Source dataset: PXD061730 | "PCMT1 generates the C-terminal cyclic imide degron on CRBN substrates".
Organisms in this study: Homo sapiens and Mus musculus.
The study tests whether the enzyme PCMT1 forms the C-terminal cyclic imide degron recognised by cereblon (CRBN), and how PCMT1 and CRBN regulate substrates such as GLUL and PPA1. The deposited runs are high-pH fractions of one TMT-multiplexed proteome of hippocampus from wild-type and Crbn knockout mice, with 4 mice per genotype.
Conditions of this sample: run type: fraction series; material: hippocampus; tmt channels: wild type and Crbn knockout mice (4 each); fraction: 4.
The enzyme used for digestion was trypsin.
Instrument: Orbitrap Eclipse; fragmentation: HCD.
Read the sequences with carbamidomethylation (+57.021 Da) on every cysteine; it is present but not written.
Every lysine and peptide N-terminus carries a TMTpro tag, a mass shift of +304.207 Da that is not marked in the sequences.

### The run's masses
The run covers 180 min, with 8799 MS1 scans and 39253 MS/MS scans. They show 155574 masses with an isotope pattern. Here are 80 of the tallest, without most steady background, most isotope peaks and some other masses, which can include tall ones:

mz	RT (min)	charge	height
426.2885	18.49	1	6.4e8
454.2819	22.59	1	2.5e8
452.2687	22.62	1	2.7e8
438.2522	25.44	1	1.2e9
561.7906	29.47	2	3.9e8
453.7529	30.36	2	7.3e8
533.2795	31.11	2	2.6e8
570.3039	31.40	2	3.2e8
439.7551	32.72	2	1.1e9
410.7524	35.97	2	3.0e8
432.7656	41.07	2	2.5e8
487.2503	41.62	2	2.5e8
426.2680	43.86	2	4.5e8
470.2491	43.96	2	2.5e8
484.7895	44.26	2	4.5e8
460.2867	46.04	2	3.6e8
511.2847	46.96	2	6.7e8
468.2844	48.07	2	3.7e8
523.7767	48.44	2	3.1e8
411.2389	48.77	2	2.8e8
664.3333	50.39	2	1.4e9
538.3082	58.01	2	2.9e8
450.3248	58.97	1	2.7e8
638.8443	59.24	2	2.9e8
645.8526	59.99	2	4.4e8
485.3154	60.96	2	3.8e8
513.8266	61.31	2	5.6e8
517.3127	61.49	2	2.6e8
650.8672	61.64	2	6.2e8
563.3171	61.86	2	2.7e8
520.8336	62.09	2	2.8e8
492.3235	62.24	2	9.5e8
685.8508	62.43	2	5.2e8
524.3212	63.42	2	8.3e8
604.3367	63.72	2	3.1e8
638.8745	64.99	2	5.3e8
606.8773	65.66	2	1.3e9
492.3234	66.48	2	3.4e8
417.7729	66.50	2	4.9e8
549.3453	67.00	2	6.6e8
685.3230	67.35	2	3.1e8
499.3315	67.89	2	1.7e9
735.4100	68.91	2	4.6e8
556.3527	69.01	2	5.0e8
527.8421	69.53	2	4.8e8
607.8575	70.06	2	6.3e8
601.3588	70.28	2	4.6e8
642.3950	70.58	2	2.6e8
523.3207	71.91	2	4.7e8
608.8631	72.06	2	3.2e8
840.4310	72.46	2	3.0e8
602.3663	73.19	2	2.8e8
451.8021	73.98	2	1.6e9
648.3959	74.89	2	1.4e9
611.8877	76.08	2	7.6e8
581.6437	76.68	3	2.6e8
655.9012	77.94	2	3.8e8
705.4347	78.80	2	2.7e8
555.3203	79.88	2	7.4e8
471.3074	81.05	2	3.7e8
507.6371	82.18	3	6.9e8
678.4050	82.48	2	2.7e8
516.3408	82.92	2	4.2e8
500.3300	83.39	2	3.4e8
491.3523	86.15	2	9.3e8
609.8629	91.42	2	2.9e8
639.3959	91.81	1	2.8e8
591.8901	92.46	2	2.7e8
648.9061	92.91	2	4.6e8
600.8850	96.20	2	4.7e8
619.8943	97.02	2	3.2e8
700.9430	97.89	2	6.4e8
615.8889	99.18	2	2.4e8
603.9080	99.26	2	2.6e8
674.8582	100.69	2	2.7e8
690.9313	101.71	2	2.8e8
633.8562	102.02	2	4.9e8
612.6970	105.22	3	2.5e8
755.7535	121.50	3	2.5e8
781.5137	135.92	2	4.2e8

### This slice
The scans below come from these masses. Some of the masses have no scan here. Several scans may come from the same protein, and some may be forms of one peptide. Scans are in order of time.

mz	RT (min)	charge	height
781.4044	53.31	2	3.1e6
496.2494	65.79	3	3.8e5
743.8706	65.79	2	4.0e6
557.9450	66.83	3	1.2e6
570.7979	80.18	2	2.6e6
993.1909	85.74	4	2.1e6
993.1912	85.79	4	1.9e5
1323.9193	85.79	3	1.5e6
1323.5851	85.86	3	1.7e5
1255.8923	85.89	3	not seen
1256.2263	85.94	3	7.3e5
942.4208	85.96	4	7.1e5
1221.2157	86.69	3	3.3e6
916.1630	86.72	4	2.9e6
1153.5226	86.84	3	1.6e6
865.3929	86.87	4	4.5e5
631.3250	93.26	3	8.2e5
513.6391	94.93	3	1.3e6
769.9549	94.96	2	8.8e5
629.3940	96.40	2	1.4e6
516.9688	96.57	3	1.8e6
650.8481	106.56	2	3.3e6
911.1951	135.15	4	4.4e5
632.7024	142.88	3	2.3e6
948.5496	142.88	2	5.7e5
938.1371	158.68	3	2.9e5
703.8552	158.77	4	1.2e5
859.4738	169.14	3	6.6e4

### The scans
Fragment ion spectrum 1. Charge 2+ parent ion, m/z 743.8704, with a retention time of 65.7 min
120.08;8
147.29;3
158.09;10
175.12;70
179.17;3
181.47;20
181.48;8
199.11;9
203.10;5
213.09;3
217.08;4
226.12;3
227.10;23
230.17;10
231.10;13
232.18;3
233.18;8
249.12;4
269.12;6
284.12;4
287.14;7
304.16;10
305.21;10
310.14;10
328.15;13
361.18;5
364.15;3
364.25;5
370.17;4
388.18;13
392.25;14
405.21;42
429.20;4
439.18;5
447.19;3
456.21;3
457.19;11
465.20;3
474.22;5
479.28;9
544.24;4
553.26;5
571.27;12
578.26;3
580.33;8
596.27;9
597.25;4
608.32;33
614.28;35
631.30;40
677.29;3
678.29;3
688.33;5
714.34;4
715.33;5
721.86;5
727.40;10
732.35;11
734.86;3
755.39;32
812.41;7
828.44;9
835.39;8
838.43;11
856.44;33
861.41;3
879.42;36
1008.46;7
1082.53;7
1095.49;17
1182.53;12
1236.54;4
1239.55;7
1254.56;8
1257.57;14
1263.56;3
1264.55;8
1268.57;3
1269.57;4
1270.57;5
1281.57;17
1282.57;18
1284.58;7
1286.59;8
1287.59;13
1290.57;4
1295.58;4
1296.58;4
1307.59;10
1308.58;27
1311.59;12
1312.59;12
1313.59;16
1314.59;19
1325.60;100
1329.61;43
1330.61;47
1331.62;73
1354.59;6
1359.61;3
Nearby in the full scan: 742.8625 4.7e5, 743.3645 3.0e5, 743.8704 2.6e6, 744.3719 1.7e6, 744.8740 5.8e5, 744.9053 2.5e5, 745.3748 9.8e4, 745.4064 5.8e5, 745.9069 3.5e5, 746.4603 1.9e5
ID: SSEFTPETER (confident, 99%)
From: Protein phosphatase 1M (Ppm1m, Q8BU27) (or a close relative)
Interpreted peaks: imm. F = 120.08 | y1-NH3 = 158.09 | y1 = 175.12 | y2-NH3 = 287.14 | y2 = 304.16 | intact tag = 305.21 | internal TPE-H2O = 310.14 | internal TPE = 328.15 | internal SEF = 364.15 | a1 = 364.25 | y3-NH3 = 388.18 | b1 = 392.25 | y3 = 405.21 | internal TPET = 429.20 | internal PETE = 457.19 | internal SEFT = 465.20 | b2 = 479.28 | a3 = 580.33 | b3 = 608.32 | y5-NH3 = 614.28 | y5 = 631.30 | y6-H2O = 714.34 | y6-NH3 = 715.33 | a4 = 727.40 | y6 = 732.35 | p-H2O++ = 734.86 | b4 = 755.39 | a5 = 828.44 | b5-H2O = 838.43 | b5 = 856.44 | y7-H2O = 861.41 | y7 = 879.42 | y8 = 1008.46 | b7 = 1082.53 | y9 = 1095.49

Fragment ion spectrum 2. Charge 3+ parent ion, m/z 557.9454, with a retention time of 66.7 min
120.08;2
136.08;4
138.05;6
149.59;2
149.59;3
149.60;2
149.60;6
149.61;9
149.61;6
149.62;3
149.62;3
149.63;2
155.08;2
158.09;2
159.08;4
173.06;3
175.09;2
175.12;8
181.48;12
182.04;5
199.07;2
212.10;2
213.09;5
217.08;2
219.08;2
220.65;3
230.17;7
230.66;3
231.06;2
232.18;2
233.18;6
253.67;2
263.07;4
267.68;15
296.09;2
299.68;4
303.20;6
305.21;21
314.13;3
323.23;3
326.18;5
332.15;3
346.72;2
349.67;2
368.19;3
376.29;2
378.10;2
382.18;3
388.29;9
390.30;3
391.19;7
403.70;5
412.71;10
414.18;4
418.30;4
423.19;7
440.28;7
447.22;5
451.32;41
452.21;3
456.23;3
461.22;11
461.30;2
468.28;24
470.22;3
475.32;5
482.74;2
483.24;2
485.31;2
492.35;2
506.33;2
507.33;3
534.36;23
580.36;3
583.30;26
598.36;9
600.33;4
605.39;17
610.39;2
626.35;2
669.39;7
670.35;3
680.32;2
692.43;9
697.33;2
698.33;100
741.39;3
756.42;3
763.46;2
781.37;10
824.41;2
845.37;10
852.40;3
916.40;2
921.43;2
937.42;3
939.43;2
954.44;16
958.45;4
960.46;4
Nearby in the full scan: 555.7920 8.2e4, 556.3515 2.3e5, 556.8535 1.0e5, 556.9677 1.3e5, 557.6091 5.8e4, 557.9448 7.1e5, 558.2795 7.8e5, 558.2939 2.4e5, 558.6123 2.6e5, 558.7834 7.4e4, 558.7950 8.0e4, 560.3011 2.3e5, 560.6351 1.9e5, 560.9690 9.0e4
ID: YDDM[+15.9949]ASAM[+15.9949]K (confident, 99%)
From: 14-3-3 protein eta (Ywhah, P68510)
Interpreted peaks: imm. Y = 136.08 | y2-CH4SO++ = 267.68 | y2++ = 299.68 | intact tag = 305.21 | internal DDM[+15.9949] = 378.10 | a1 = 440.28 | y1 = 451.32 | b1 = 468.28 | y2-CH4SO = 534.36 | b2 = 583.30 | y2 = 598.36 | y3-CH4SO = 605.39 | y3 = 669.39 | b3-H2O = 680.32 | y4-CH4SO = 692.43 | b3 = 698.33 | y4 = 756.42 | y5-CH4SO = 763.46 | b4-CH4SO = 781.37 | b4 = 845.37 | b5-CH4SO = 852.40 | b5 = 916.40

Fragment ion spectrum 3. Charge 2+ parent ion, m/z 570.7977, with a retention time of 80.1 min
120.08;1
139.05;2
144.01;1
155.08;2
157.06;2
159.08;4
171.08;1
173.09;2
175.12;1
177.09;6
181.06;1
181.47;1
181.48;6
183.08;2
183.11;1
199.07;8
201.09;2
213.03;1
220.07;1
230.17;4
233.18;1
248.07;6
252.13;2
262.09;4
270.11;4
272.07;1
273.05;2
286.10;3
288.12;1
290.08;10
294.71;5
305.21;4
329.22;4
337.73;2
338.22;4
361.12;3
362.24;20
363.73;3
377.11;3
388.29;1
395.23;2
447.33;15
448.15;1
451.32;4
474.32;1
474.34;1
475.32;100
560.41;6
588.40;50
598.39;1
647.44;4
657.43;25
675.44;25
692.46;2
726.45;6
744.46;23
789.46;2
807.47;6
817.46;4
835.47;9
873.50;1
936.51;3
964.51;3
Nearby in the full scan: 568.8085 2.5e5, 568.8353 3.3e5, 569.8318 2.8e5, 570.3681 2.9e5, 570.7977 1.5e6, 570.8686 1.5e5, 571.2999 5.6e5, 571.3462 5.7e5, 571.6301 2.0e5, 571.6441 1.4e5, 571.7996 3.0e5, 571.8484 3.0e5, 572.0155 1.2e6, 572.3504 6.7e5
ID: GILSCEAS (confident, 99%)
From: Opioid binding protein/cell adhesion molecule-like (Opcml, G5E8G3)
Interpreted peaks: y2-H2O = 159.08 | internal EA-CO = 173.09 | y2 = 177.09 | internal EA-H2O = 183.08 | internal EA = 201.09 | internal SC-CO = 220.07 | internal SC = 248.07 | internal CE-CO = 262.09 | internal CE-H2O = 272.07 | y3-H2O = 288.12 | internal CE = 290.08 | intact tag = 305.21 | internal CEA = 361.12 | b1 = 362.24 | internal SCE = 377.11 | a2 = 447.33 | y4-H2O = 448.15 | b2 = 475.32 | a3 = 560.41 | b3 = 588.40 | a4 = 647.44 | b4-H2O = 657.43 | b4 = 675.44 | a5 = 807.47 | b5-H2O = 817.46 | b5 = 835.47 | a6 = 936.51 | b6 = 964.51

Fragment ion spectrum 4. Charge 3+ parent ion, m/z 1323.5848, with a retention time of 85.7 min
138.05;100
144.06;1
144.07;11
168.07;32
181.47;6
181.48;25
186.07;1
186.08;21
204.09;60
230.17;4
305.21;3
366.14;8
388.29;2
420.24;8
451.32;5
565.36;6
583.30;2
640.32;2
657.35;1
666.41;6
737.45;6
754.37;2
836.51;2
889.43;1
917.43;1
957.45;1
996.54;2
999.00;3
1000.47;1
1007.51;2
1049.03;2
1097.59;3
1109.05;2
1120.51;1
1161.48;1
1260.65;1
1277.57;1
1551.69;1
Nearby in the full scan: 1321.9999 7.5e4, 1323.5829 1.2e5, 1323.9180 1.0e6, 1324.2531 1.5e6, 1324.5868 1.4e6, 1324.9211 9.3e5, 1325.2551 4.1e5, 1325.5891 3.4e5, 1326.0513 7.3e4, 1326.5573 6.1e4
ID: DYGNYTCVATNK carrying about 1955 Da of N-glycan of unsettled composition (fairly confident, 90%)
From: Opioid binding protein/cell adhesion molecule-like (Opcml, G5E8G3)
Interpreted peaks: HexNAc fragment oxonium = 138.05 | HexNAc fragment oxonium = 144.07 | HexNAc-2H2O oxonium = 168.07 | HexNAc-H2O oxonium = 186.08 | HexNAc oxonium = 204.09 | intact tag = 305.21 | HexHexNAc oxonium = 366.14 | b1 = 420.24 | y1 = 451.32 | y2 = 565.36 | b2 = 583.30 | b3 = 640.32 | y3 = 666.41 | y4 = 737.45 | b4 = 754.37 | y5 = 836.51 | a5 = 889.43 | b5 = 917.43 | y6 = 996.54 | b6-H2O = 1000.47 | Y0++ = 1007.51 | y7 = 1097.59 | Y1++ = 1109.05 | b7-NH3 = 1161.48 | y8 = 1260.65 | b8 = 1277.57

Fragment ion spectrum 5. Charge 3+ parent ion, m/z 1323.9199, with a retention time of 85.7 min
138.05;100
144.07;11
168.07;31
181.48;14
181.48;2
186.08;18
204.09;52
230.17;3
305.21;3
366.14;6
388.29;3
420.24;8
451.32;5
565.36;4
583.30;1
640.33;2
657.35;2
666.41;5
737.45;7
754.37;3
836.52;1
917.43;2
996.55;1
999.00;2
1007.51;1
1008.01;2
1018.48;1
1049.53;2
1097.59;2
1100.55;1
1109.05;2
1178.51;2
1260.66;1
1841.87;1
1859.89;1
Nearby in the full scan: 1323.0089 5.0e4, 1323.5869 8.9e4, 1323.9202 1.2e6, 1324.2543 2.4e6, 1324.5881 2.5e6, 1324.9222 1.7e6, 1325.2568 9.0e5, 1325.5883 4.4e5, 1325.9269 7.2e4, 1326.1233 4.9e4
ID: DYGNYTCVATNK with an N-glycan of about 1956 Da, composition not settled (fairly confident, 90%)
From: Opioid binding protein/cell adhesion molecule-like (Opcml, G5E8G3)
Interpreted peaks: HexNAc fragment oxonium = 138.05 | HexNAc fragment oxonium = 144.07 | HexNAc-2H2O oxonium = 168.07 | HexNAc-H2O oxonium = 186.08 | HexNAc oxonium = 204.09 | intact tag = 305.21 | HexHexNAc oxonium = 366.14 | b1 = 420.24 | y1 = 451.32 | y2 = 565.36 | b2 = 583.30 | b3 = 640.33 | y3 = 666.41 | y4 = 737.45 | b4 = 754.37 | y5 = 836.52 | b5 = 917.43 | y6 = 996.55 | Y0++ = 1007.51 | Y0++ isotope = 1008.01 | b6 = 1018.48 | y7 = 1097.59 | Y1++ = 1109.05 | b7 = 1178.51 | y8 = 1260.66

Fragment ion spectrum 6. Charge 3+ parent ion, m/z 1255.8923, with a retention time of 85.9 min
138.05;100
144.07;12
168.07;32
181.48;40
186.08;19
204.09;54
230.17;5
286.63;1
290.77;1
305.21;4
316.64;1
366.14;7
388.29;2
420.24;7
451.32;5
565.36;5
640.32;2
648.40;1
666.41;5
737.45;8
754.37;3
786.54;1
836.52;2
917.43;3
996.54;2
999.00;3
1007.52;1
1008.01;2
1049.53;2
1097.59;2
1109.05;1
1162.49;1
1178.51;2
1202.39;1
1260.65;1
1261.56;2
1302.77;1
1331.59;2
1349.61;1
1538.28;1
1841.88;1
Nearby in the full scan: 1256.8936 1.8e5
ID: DYGNYTCVATNK plus an N-glycan near 1752 Da; its composition is open (fairly confident, 90%)
From: Opioid binding protein/cell adhesion molecule-like (Opcml, G5E8G3)
Interpreted peaks: HexNAc fragment oxonium = 138.05 | HexNAc fragment oxonium = 144.07 | HexNAc-2H2O oxonium = 168.07 | HexNAc-H2O oxonium = 186.08 | HexNAc oxonium = 204.09 | intact tag = 305.21 | HexHexNAc oxonium = 366.14 | b1 = 420.24 | y1 = 451.32 | y2 = 565.36 | b3 = 640.32 | y3-H2O = 648.40 | y3 = 666.41 | y4 = 737.45 | b4 = 754.37 | y5 = 836.52 | b5 = 917.43 | y6 = 996.54 | Y0++ = 1007.52 | Y0++ isotope = 1008.01 | y7 = 1097.59 | Y1++ = 1109.05 | b7 = 1178.51 | y8 = 1260.65 | b9-NH3 = 1331.59

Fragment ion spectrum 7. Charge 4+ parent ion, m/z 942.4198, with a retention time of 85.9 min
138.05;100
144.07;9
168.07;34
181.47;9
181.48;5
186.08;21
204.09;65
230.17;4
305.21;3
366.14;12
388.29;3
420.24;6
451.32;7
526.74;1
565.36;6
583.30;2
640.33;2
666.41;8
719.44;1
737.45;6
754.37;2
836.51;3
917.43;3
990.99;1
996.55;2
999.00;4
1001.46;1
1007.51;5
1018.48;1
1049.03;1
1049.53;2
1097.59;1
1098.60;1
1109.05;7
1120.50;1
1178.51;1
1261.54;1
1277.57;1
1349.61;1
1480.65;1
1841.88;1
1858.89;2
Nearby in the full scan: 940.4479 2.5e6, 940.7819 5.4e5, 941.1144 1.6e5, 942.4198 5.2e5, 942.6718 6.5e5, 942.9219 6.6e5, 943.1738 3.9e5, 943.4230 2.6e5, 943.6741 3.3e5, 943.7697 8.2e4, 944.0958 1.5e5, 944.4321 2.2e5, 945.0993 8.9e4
ID: DYGNYTCVATNK, glycosylated (about 1753 Da of glycan, composition uncertain) (fairly confident, 90%)
From: Opioid binding protein/cell adhesion molecule-like (Opcml, G5E8G3)
Interpreted peaks: HexNAc fragment oxonium = 138.05 | HexNAc fragment oxonium = 144.07 | HexNAc-2H2O oxonium = 168.07 | HexNAc-H2O oxonium = 186.08 | HexNAc oxonium = 204.09 | intact tag = 305.21 | HexHexNAc oxonium = 366.14 | b1 = 420.24 | y1 = 451.32 | y2 = 565.36 | b2 = 583.30 | b3 = 640.33 | y3 = 666.41 | y4-H2O = 719.44 | y4 = 737.45 | b4 = 754.37 | y5 = 836.51 | b5 = 917.43 | y6 = 996.55 | b6-NH3 = 1001.46 | Y0++ = 1007.51 | b6 = 1018.48 | y7 = 1097.59 | y7 isotope = 1098.60 | Y1++ = 1109.05 | b7 = 1178.51 | b8 = 1277.57

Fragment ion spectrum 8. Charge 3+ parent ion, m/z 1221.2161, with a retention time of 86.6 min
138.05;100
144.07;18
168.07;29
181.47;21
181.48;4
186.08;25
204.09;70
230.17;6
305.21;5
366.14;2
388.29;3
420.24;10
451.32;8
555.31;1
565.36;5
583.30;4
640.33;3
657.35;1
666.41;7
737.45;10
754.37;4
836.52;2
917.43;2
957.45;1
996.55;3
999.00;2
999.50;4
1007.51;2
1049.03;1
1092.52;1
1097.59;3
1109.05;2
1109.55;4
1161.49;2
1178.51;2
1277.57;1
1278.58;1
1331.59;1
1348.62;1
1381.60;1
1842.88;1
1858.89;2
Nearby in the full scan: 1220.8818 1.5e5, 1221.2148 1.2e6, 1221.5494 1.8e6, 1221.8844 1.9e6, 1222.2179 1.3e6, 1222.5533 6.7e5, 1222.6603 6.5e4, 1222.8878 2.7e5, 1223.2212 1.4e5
ID: DYGNYTCVATNK, glycosylated (about 1648 Da of glycan, composition uncertain) (fairly confident, 90%)
From: Opioid binding protein/cell adhesion molecule-like (Opcml, G5E8G3)
Interpreted peaks: HexNAc fragment oxonium = 138.05 | HexNAc fragment oxonium = 144.07 | HexNAc-2H2O oxonium = 168.07 | HexNAc-H2O oxonium = 186.08 | HexNAc oxonium = 204.09 | intact tag = 305.21 | HexHexNAc oxonium = 366.14 | b1 = 420.24 | y1 = 451.32 | a2 = 555.31 | y2 = 565.36 | b2 = 583.30 | b3 = 640.33 | y3 = 666.41 | y4 = 737.45 | b4 = 754.37 | y5 = 836.52 | b5 = 917.43 | y6 = 996.55 | Y0++ = 1007.51 | y7 = 1097.59 | Y1++ = 1109.05 | Y1++ isotope = 1109.55 | b7-NH3 = 1161.49 | b7 = 1178.51 | b8 = 1277.57 | b8 isotope = 1278.58 | b9-NH3 = 1331.59 | b9 = 1348.62

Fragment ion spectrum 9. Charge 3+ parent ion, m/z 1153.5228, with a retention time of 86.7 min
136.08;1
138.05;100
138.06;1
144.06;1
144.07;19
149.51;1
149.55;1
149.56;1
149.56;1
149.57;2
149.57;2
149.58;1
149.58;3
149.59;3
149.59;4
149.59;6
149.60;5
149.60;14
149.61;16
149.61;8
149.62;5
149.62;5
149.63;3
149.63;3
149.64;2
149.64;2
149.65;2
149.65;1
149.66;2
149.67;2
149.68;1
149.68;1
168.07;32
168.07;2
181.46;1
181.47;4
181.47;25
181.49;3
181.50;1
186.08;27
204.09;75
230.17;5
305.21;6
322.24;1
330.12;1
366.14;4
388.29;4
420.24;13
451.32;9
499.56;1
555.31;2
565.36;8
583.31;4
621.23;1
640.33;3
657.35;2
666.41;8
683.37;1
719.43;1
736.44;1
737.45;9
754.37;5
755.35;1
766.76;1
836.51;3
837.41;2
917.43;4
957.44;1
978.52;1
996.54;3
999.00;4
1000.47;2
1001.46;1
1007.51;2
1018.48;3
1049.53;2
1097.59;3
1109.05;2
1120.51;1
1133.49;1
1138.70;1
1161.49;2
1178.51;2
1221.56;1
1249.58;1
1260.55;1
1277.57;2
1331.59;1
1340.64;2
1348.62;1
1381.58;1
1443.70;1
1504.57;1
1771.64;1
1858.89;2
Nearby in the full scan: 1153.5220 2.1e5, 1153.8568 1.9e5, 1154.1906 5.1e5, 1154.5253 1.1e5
ID: DYGNYTCVATNK with an N-glycan of about 1445 Da, composition not settled (fairly confident, 90%)
From: Opioid binding protein/cell adhesion molecule-like (Opcml, G5E8G3)
Interpreted peaks: imm. Y = 136.08 | HexNAc fragment oxonium = 138.05 | HexNAc fragment oxonium = 144.07 | HexNAc-2H2O oxonium = 168.07 | HexNAc-H2O oxonium = 186.08 | HexNAc oxonium = 204.09 | intact tag = 305.21 | HexHexNAc oxonium = 366.14 | b1 = 420.24 | y1 = 451.32 | a2 = 555.31 | y2 = 565.36 | b2 = 583.31 | b3 = 640.33 | y3 = 666.41 | y4-H2O = 719.43 | y4 = 737.45 | b4 = 754.37 | y5 = 836.51 | b5 = 917.43 | y6 = 996.54 | b6-H2O = 1000.47 | b6-NH3 = 1001.46 | Y0++ = 1007.51 | b6 = 1018.48 | y7 = 1097.59 | Y1++ = 1109.05 | b7-NH3 = 1161.49 | b7 = 1178.51 | a8 = 1249.58 | b8-NH3 = 1260.55 | b8 = 1277.57 | b9-NH3 = 1331.59 | b9 = 1348.62

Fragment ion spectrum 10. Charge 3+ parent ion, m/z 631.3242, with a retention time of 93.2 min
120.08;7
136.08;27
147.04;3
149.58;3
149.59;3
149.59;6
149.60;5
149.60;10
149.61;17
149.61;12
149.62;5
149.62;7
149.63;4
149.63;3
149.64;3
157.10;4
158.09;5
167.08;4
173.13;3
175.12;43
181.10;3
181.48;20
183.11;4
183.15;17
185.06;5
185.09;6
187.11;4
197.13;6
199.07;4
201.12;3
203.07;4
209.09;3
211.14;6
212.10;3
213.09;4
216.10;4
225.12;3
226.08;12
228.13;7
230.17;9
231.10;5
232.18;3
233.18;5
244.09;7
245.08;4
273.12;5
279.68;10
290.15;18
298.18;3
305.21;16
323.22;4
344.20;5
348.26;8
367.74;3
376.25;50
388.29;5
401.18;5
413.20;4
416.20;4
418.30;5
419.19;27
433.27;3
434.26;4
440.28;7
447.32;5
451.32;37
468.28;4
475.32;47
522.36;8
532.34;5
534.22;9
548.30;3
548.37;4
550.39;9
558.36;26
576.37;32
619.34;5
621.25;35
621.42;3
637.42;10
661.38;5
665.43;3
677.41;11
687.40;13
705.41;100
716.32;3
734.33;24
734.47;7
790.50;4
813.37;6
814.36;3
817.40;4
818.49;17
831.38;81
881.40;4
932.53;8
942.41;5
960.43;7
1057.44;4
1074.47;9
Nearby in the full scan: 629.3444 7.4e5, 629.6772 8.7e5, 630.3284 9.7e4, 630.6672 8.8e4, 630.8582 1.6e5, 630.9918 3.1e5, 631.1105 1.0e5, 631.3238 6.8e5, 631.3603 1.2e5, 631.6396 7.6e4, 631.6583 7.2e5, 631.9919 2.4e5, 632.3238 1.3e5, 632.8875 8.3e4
ID: AVTELNEPLSN[+0.9840]EDR (confident, 99%)
From: 14-3-3 protein eta (Ywhah, P68510)
Interpreted peaks: y1-NH3 = 158.09 | internal VT-CO = 173.13 | y1 = 175.12 | internal VT-H2O = 183.11 | internal PL-CO = 183.15 | internal SN[+0.9840]-H2O = 185.06 | internal VT = 201.12 | internal SN[+0.9840] = 203.07 | internal PL = 211.14 | internal TE-H2O = 213.09 | internal NE-CO = 216.10 | internal NE-H2O = 226.08 | internal LN = 228.13 | internal TE = 231.10 | internal NE = 244.09 | internal N[+0.9840]E = 245.08 | y2-NH3 = 273.12 | y2 = 290.15 | internal PLS = 298.18 | intact tag = 305.21 | a1 = 348.26 | b1 = 376.25 | y3-H2O = 401.18 | internal PLSN[+0.9840] = 413.20 | y7++ = 416.20 | y3 = 419.19 | a2 = 447.32 | b2 = 475.32 | y4 = 534.22 | a3 = 548.37 | b3-H2O = 558.36 | b3 = 576.37 | y5 = 621.25 | a4 = 677.41 | b4-H2O = 687.40 | b4 = 705.41 | y6-H2O = 716.32 | y6 = 734.33 | a5 = 790.50 | y7-H2O = 813.37 | y7-NH3 = 814.36 | b5 = 818.49 | y7 = 831.38 | b6 = 932.53 | y8-H2O = 942.41 | y8 = 960.43 | y9-NH3 = 1057.44 | y9 = 1074.47

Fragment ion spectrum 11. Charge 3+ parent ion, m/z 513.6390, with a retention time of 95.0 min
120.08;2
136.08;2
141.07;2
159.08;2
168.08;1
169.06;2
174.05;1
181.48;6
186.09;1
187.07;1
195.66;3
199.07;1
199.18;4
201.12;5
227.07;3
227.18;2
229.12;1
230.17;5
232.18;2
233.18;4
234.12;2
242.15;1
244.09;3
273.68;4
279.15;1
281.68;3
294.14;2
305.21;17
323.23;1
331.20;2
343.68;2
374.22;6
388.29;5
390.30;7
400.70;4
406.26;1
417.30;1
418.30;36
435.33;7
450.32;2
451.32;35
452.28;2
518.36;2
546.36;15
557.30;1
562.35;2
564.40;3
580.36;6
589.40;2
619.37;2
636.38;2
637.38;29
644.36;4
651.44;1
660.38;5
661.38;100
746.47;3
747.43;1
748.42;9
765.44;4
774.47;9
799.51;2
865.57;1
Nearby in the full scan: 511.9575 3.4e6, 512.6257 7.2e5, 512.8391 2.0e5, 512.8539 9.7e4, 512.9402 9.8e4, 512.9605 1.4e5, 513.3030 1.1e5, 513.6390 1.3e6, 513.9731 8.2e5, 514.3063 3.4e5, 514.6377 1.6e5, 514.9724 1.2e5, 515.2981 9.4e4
ID: LQDLQGEK (confident, 99%)
From: Protein diaphanous homolog 1 (Diaph1, O08808)
Interpreted peaks: internal GE-CO = 159.08 | internal GE-H2O = 169.06 | internal QG = 186.09 | internal GE = 187.07 | internal DL-CO = 201.12 | internal DL = 229.12 | internal LQ = 242.15 | internal QD = 244.09 | y2-H2O++ = 281.68 | intact tag = 305.21 | y4-H2O++ = 374.22 | a1 = 390.30 | b1 = 418.30 | y1 = 451.32 | a2 = 518.36 | b2 = 546.36 | y2-H2O = 562.35 | y2 = 580.36 | y3-H2O = 619.37 | y3 = 637.38 | b3-NH3 = 644.36 | b3 = 661.38 | a4 = 746.47 | y4-H2O = 747.43 | y4-NH3 = 748.42 | y4 = 765.44 | b4 = 774.47

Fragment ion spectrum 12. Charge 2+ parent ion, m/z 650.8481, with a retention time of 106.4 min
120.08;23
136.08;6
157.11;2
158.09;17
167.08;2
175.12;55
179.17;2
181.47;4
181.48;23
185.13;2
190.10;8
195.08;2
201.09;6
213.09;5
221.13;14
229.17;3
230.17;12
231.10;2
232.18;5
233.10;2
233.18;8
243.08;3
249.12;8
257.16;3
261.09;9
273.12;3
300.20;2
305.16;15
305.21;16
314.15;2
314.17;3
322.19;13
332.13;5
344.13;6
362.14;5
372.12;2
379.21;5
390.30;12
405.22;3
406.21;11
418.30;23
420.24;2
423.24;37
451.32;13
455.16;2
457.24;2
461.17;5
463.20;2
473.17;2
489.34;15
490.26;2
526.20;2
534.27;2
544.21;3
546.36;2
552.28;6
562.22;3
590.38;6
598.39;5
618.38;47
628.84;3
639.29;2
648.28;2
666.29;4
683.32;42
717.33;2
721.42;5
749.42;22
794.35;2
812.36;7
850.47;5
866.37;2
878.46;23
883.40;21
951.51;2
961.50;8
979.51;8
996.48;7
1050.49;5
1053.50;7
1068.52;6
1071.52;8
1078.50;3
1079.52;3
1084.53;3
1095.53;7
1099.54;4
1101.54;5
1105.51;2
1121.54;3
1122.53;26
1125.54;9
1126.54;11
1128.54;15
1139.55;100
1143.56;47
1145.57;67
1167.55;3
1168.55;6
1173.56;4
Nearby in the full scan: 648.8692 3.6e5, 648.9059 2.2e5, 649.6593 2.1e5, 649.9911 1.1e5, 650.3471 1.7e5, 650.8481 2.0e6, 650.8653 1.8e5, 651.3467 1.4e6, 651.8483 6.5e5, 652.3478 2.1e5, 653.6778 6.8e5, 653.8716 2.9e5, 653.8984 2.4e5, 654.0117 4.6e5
ID: LAEMETFR (confident, 99%)
From: Ceramide transfer protein (Cert1, Q9EQG9)
Interpreted peaks: imm. F = 120.08 | y1-H2O = 157.11 | y1-NH3 = 158.09 | y1 = 175.12 | internal AE = 201.09 | internal ET-H2O = 213.09 | internal TF-CO = 221.13 | internal ET = 231.10 | internal EM-CO = 233.10 | internal EM-H2O = 243.08 | internal TF = 249.12 | internal EM = 261.09 | y2-NH3 = 305.16 | intact tag = 305.21 | y2 = 322.19 | internal AEM = 332.13 | internal MET-H2O = 344.13 | internal MET = 362.14 | a1 = 390.30 | y3-H2O = 405.22 | y3-NH3 = 406.21 | b1 = 418.30 | y3 = 423.24 | internal AEME = 461.17 | b2 = 489.34 | y4-H2O = 534.27 | y4 = 552.28 | a3 = 590.38 | b3 = 618.38 | y5-NH3 = 666.29 | y5 = 683.32 | a4 = 721.42 | b4 = 749.42 | y6-H2O = 794.35 | y6 = 812.36 | a5 = 850.47 | y7-NH3 = 866.37 | b5 = 878.46 | y7 = 883.40 | a6 = 951.51 | b6-H2O = 961.50 | b6 = 979.51

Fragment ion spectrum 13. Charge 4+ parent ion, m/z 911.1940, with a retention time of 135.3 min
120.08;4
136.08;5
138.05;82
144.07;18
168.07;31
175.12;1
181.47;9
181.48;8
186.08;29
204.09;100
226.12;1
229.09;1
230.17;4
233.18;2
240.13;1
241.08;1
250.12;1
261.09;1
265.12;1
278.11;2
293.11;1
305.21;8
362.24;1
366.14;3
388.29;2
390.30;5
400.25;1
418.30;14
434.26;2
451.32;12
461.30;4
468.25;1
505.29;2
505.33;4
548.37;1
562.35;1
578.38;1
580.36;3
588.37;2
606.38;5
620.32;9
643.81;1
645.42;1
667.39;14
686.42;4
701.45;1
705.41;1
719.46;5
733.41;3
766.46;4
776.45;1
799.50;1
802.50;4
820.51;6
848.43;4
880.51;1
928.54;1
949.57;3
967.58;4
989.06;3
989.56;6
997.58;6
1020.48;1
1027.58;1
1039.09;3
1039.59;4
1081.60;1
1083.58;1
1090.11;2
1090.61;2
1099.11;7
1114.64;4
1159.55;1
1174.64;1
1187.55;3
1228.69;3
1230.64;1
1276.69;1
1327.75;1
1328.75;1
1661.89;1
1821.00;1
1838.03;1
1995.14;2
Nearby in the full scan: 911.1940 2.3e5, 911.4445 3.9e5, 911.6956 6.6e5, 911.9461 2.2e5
ID: ISTLTFFNVSEK, glycosylated (about 1648 Da of glycan, composition uncertain) (fairly confident, 90%)
From: Opioid binding protein/cell adhesion molecule-like (Opcml, G5E8G3)
Interpreted peaks: imm. F = 120.08 | HexNAc fragment oxonium = 138.05 | HexNAc fragment oxonium = 144.07 | HexNAc-2H2O oxonium = 168.07 | HexNAc-H2O oxonium = 186.08 | HexNAc oxonium = 204.09 | intact tag = 305.21 | HexHexNAc oxonium = 366.14 | a1 = 390.30 | b1 = 418.30 | y1 = 451.32 | b2 = 505.33 | y2-H2O = 562.35 | a3 = 578.38 | y2 = 580.36 | b3-H2O = 588.37 | b3 = 606.38 | y3 = 667.39 | b4-H2O = 701.45 | b4 = 719.46 | y4 = 766.46 | b5-H2O = 802.50 | b5 = 820.51 | y5 = 880.51 | b6-H2O = 949.57 | b6 = 967.58 | Y0++ = 997.58 | y6 = 1027.58 | Y1++ = 1099.11 | b7 = 1114.64 | y7 = 1174.64 | b8 = 1228.69 | b9 = 1327.75 | b9 isotope = 1328.75

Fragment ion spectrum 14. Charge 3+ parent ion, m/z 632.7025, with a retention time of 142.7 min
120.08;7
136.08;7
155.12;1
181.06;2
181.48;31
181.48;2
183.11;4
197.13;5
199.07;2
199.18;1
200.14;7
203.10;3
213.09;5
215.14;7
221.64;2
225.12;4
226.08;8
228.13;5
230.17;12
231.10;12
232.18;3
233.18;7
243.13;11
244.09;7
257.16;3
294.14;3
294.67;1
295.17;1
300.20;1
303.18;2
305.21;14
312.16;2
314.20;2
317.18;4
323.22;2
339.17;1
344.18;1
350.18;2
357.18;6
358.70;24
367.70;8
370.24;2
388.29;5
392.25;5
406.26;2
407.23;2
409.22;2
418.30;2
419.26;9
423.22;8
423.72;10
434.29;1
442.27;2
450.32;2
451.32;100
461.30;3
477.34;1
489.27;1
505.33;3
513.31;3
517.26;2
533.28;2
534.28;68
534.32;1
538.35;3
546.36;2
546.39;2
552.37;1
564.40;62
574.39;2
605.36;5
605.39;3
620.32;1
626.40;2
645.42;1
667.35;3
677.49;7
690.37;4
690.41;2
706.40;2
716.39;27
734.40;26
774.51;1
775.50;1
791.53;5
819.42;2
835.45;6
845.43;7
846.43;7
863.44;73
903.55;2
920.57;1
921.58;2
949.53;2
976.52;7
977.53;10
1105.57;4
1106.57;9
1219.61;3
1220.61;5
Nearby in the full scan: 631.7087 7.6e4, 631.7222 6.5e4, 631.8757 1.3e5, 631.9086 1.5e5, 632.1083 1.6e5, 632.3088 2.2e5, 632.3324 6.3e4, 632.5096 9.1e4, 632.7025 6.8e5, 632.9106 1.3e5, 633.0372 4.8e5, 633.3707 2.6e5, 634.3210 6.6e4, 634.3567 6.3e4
ID: NDVTELENLIK (confident, 99%)
From: Swi5-dependent recombination DNA repair protein 1 homolog (Sfr1, Q8BP27)
Interpreted peaks: internal NL-CO = 200.14 | internal TE-CO = 203.10 | internal TE-H2O = 213.09 | internal EL-CO = 215.14 | internal EL-H2O = 225.12 | internal EN-H2O = 226.08 | internal NL = 228.13 | internal TE = 231.10 | internal EL = 243.13 | internal EN = 244.09 | intact tag = 305.21 | internal LEN-H2O = 339.17 | internal TEL = 344.18 | internal LEN = 357.18 | b1 = 419.26 | y1-NH3 = 434.29 | y1 = 451.32 | b2-NH3 = 517.26 | b2 = 534.28 | y2-H2O = 546.39 | y2 = 564.40 | a3 = 605.36 | y3 = 677.49 | a4 = 706.40 | b4-H2O = 716.39 | b4 = 734.40 | y4-NH3 = 774.51 | y4 = 791.53 | a5 = 835.45 | b5-H2O = 845.43 | b5 = 863.44 | y5-NH3 = 903.55 | y5 = 920.57 | b6 = 976.52 | b7 = 1105.57 | b8 = 1219.61

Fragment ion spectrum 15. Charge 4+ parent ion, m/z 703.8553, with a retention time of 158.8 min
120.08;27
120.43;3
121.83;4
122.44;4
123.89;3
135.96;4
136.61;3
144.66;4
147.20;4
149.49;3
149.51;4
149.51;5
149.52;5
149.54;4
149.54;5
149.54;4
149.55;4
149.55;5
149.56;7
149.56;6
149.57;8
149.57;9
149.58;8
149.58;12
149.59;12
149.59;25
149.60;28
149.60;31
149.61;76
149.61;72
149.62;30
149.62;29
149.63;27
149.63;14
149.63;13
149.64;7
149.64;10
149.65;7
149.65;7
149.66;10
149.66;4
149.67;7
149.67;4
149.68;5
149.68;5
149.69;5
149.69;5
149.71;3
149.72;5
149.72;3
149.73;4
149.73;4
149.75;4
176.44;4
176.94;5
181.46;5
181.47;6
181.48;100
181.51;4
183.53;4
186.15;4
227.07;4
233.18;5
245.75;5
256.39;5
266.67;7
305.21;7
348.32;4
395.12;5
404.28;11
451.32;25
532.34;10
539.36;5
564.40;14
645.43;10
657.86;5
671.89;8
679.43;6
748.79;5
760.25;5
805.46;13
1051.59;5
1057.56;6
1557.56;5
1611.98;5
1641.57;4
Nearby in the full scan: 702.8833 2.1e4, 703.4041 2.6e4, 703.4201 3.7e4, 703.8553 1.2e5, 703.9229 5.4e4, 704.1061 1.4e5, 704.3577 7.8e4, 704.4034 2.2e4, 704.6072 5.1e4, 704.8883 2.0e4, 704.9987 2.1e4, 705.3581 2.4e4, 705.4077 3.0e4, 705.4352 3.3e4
ID: VQLCVFDEQGDEDFFDLK (fairly confident, 90%)
From: Protein diaphanous homolog 1 (Diaph1, O08808)
Interpreted peaks: imm. F = 120.08 | intact tag = 305.21 | b1 = 404.28 | y1 = 451.32 | b2 = 532.34 | y2 = 564.40 | b3 = 645.43 | y3 = 679.43 | b4 = 805.46 | b6 = 1051.59

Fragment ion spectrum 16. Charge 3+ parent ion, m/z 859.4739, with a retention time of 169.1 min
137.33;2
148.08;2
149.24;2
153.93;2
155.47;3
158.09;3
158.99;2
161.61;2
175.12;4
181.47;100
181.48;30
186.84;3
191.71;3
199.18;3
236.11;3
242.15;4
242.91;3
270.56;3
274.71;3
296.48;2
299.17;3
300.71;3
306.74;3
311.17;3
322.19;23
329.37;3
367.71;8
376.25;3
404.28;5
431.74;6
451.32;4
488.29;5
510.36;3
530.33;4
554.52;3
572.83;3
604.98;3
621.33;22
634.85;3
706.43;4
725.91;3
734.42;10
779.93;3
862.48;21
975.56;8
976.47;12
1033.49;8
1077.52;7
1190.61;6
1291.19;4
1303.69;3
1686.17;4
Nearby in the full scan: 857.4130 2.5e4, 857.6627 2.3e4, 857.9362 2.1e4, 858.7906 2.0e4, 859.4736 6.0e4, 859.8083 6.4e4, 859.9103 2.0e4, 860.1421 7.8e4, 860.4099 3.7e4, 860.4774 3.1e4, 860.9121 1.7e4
ID: VGCLQLINALITPAEELDFR (confident, 99%)
From: Protein diaphanous homolog 1 (Diaph1, O08808)
Interpreted peaks: y1-NH3 = 158.09 | y1 = 175.12 | internal INA = 299.17 | y2 = 322.19 | b1 = 404.28 | b3 = 621.33 | a4 = 706.43 | b4 = 734.42 | b5 = 862.48 | b6 = 975.56 | y8 = 976.47 | y9 = 1077.52 | y10 = 1190.61 | y11 = 1303.69

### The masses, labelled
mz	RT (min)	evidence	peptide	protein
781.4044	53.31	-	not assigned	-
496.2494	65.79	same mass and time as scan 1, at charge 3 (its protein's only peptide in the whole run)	SSEFTPETER	Ppm1m (or a close relative) (rests on one peptide)
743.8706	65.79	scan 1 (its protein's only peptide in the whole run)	SSEFTPETER	Ppm1m (or a close relative) (rests on one peptide)
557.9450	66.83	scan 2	YDDM[+15.9949]ASAM[+15.9949]K	Ywhah
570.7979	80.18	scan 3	GILSCEAS	Opcml
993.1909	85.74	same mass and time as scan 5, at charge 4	DYGNYTCVATNK with an N-glycan of about 1956 Da, composition not settled	Opcml
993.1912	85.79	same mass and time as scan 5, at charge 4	DYGNYTCVATNK carrying about 1956 Da of N-glycan of unsettled composition	Opcml
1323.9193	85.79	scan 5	DYGNYTCVATNK plus an N-glycan near 1956 Da; its composition is open	Opcml
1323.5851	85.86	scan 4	DYGNYTCVATNK, glycosylated (about 1955 Da of glycan, composition uncertain)	Opcml
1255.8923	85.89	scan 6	DYGNYTCVATNK plus an N-glycan near 1752 Da; its composition is open	Opcml
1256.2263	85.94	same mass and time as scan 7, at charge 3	DYGNYTCVATNK plus an N-glycan near 1753 Da; its composition is open	Opcml
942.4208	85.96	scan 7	DYGNYTCVATNK with an N-glycan of about 1753 Da, composition not settled	Opcml
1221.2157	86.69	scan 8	DYGNYTCVATNK carrying about 1648 Da of N-glycan of unsettled composition	Opcml
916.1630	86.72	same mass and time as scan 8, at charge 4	DYGNYTCVATNK, glycosylated (about 1648 Da of glycan, composition uncertain)	Opcml
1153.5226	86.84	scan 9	DYGNYTCVATNK, glycosylated (about 1445 Da of glycan, composition uncertain)	Opcml
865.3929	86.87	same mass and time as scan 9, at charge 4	DYGNYTCVATNK, glycosylated (about 1445 Da of glycan, composition uncertain)	Opcml
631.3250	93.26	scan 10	AVTELNEPLSN[+0.9840]EDR	Ywhah
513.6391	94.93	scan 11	LQDLQGEK	Diaph1
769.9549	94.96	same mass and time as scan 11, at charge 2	LQDLQGEK	Diaph1
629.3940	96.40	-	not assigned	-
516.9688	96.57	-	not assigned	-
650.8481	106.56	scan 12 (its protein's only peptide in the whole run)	LAEMETFR	Cert1 (rests on one peptide)
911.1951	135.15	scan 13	ISTLTFFNVSEK with an N-glycan of about 1648 Da, composition not settled	Opcml
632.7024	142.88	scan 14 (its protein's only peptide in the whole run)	NDVTELENLIK	Sfr1 (rests on one peptide)
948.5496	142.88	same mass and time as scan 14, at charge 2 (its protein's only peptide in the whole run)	NDVTELENLIK	Sfr1 (rests on one peptide)
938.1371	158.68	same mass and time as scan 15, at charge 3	VQLCVFDEQGDEDFFDLK	Diaph1
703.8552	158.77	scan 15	VQLCVFDEQGDEDFFDLK	Diaph1
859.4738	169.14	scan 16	VGCLQLINALITPAEELDFR	Diaph1

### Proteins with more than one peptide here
- Scans 2 and 10: 2 peptides of 14-3-3 protein eta (Ywhah, P68510). These scans cover residues 20-42 of its 246 residues.
- Scans 3, 4, 5, 6, 7, 8, 9 and 13: 3 peptides of Opioid binding protein/cell adhesion molecule-like (Opcml, G5E8G3). These scans cover residues 240-247 and 278-301 of its 345 residues.
- Scans 11, 15 and 16: 3 peptides of Protein diaphanous homolog 1 (Diaph1, O08808). These scans cover residues 303-322, 351-368 and 504-511 of its 1255 residues.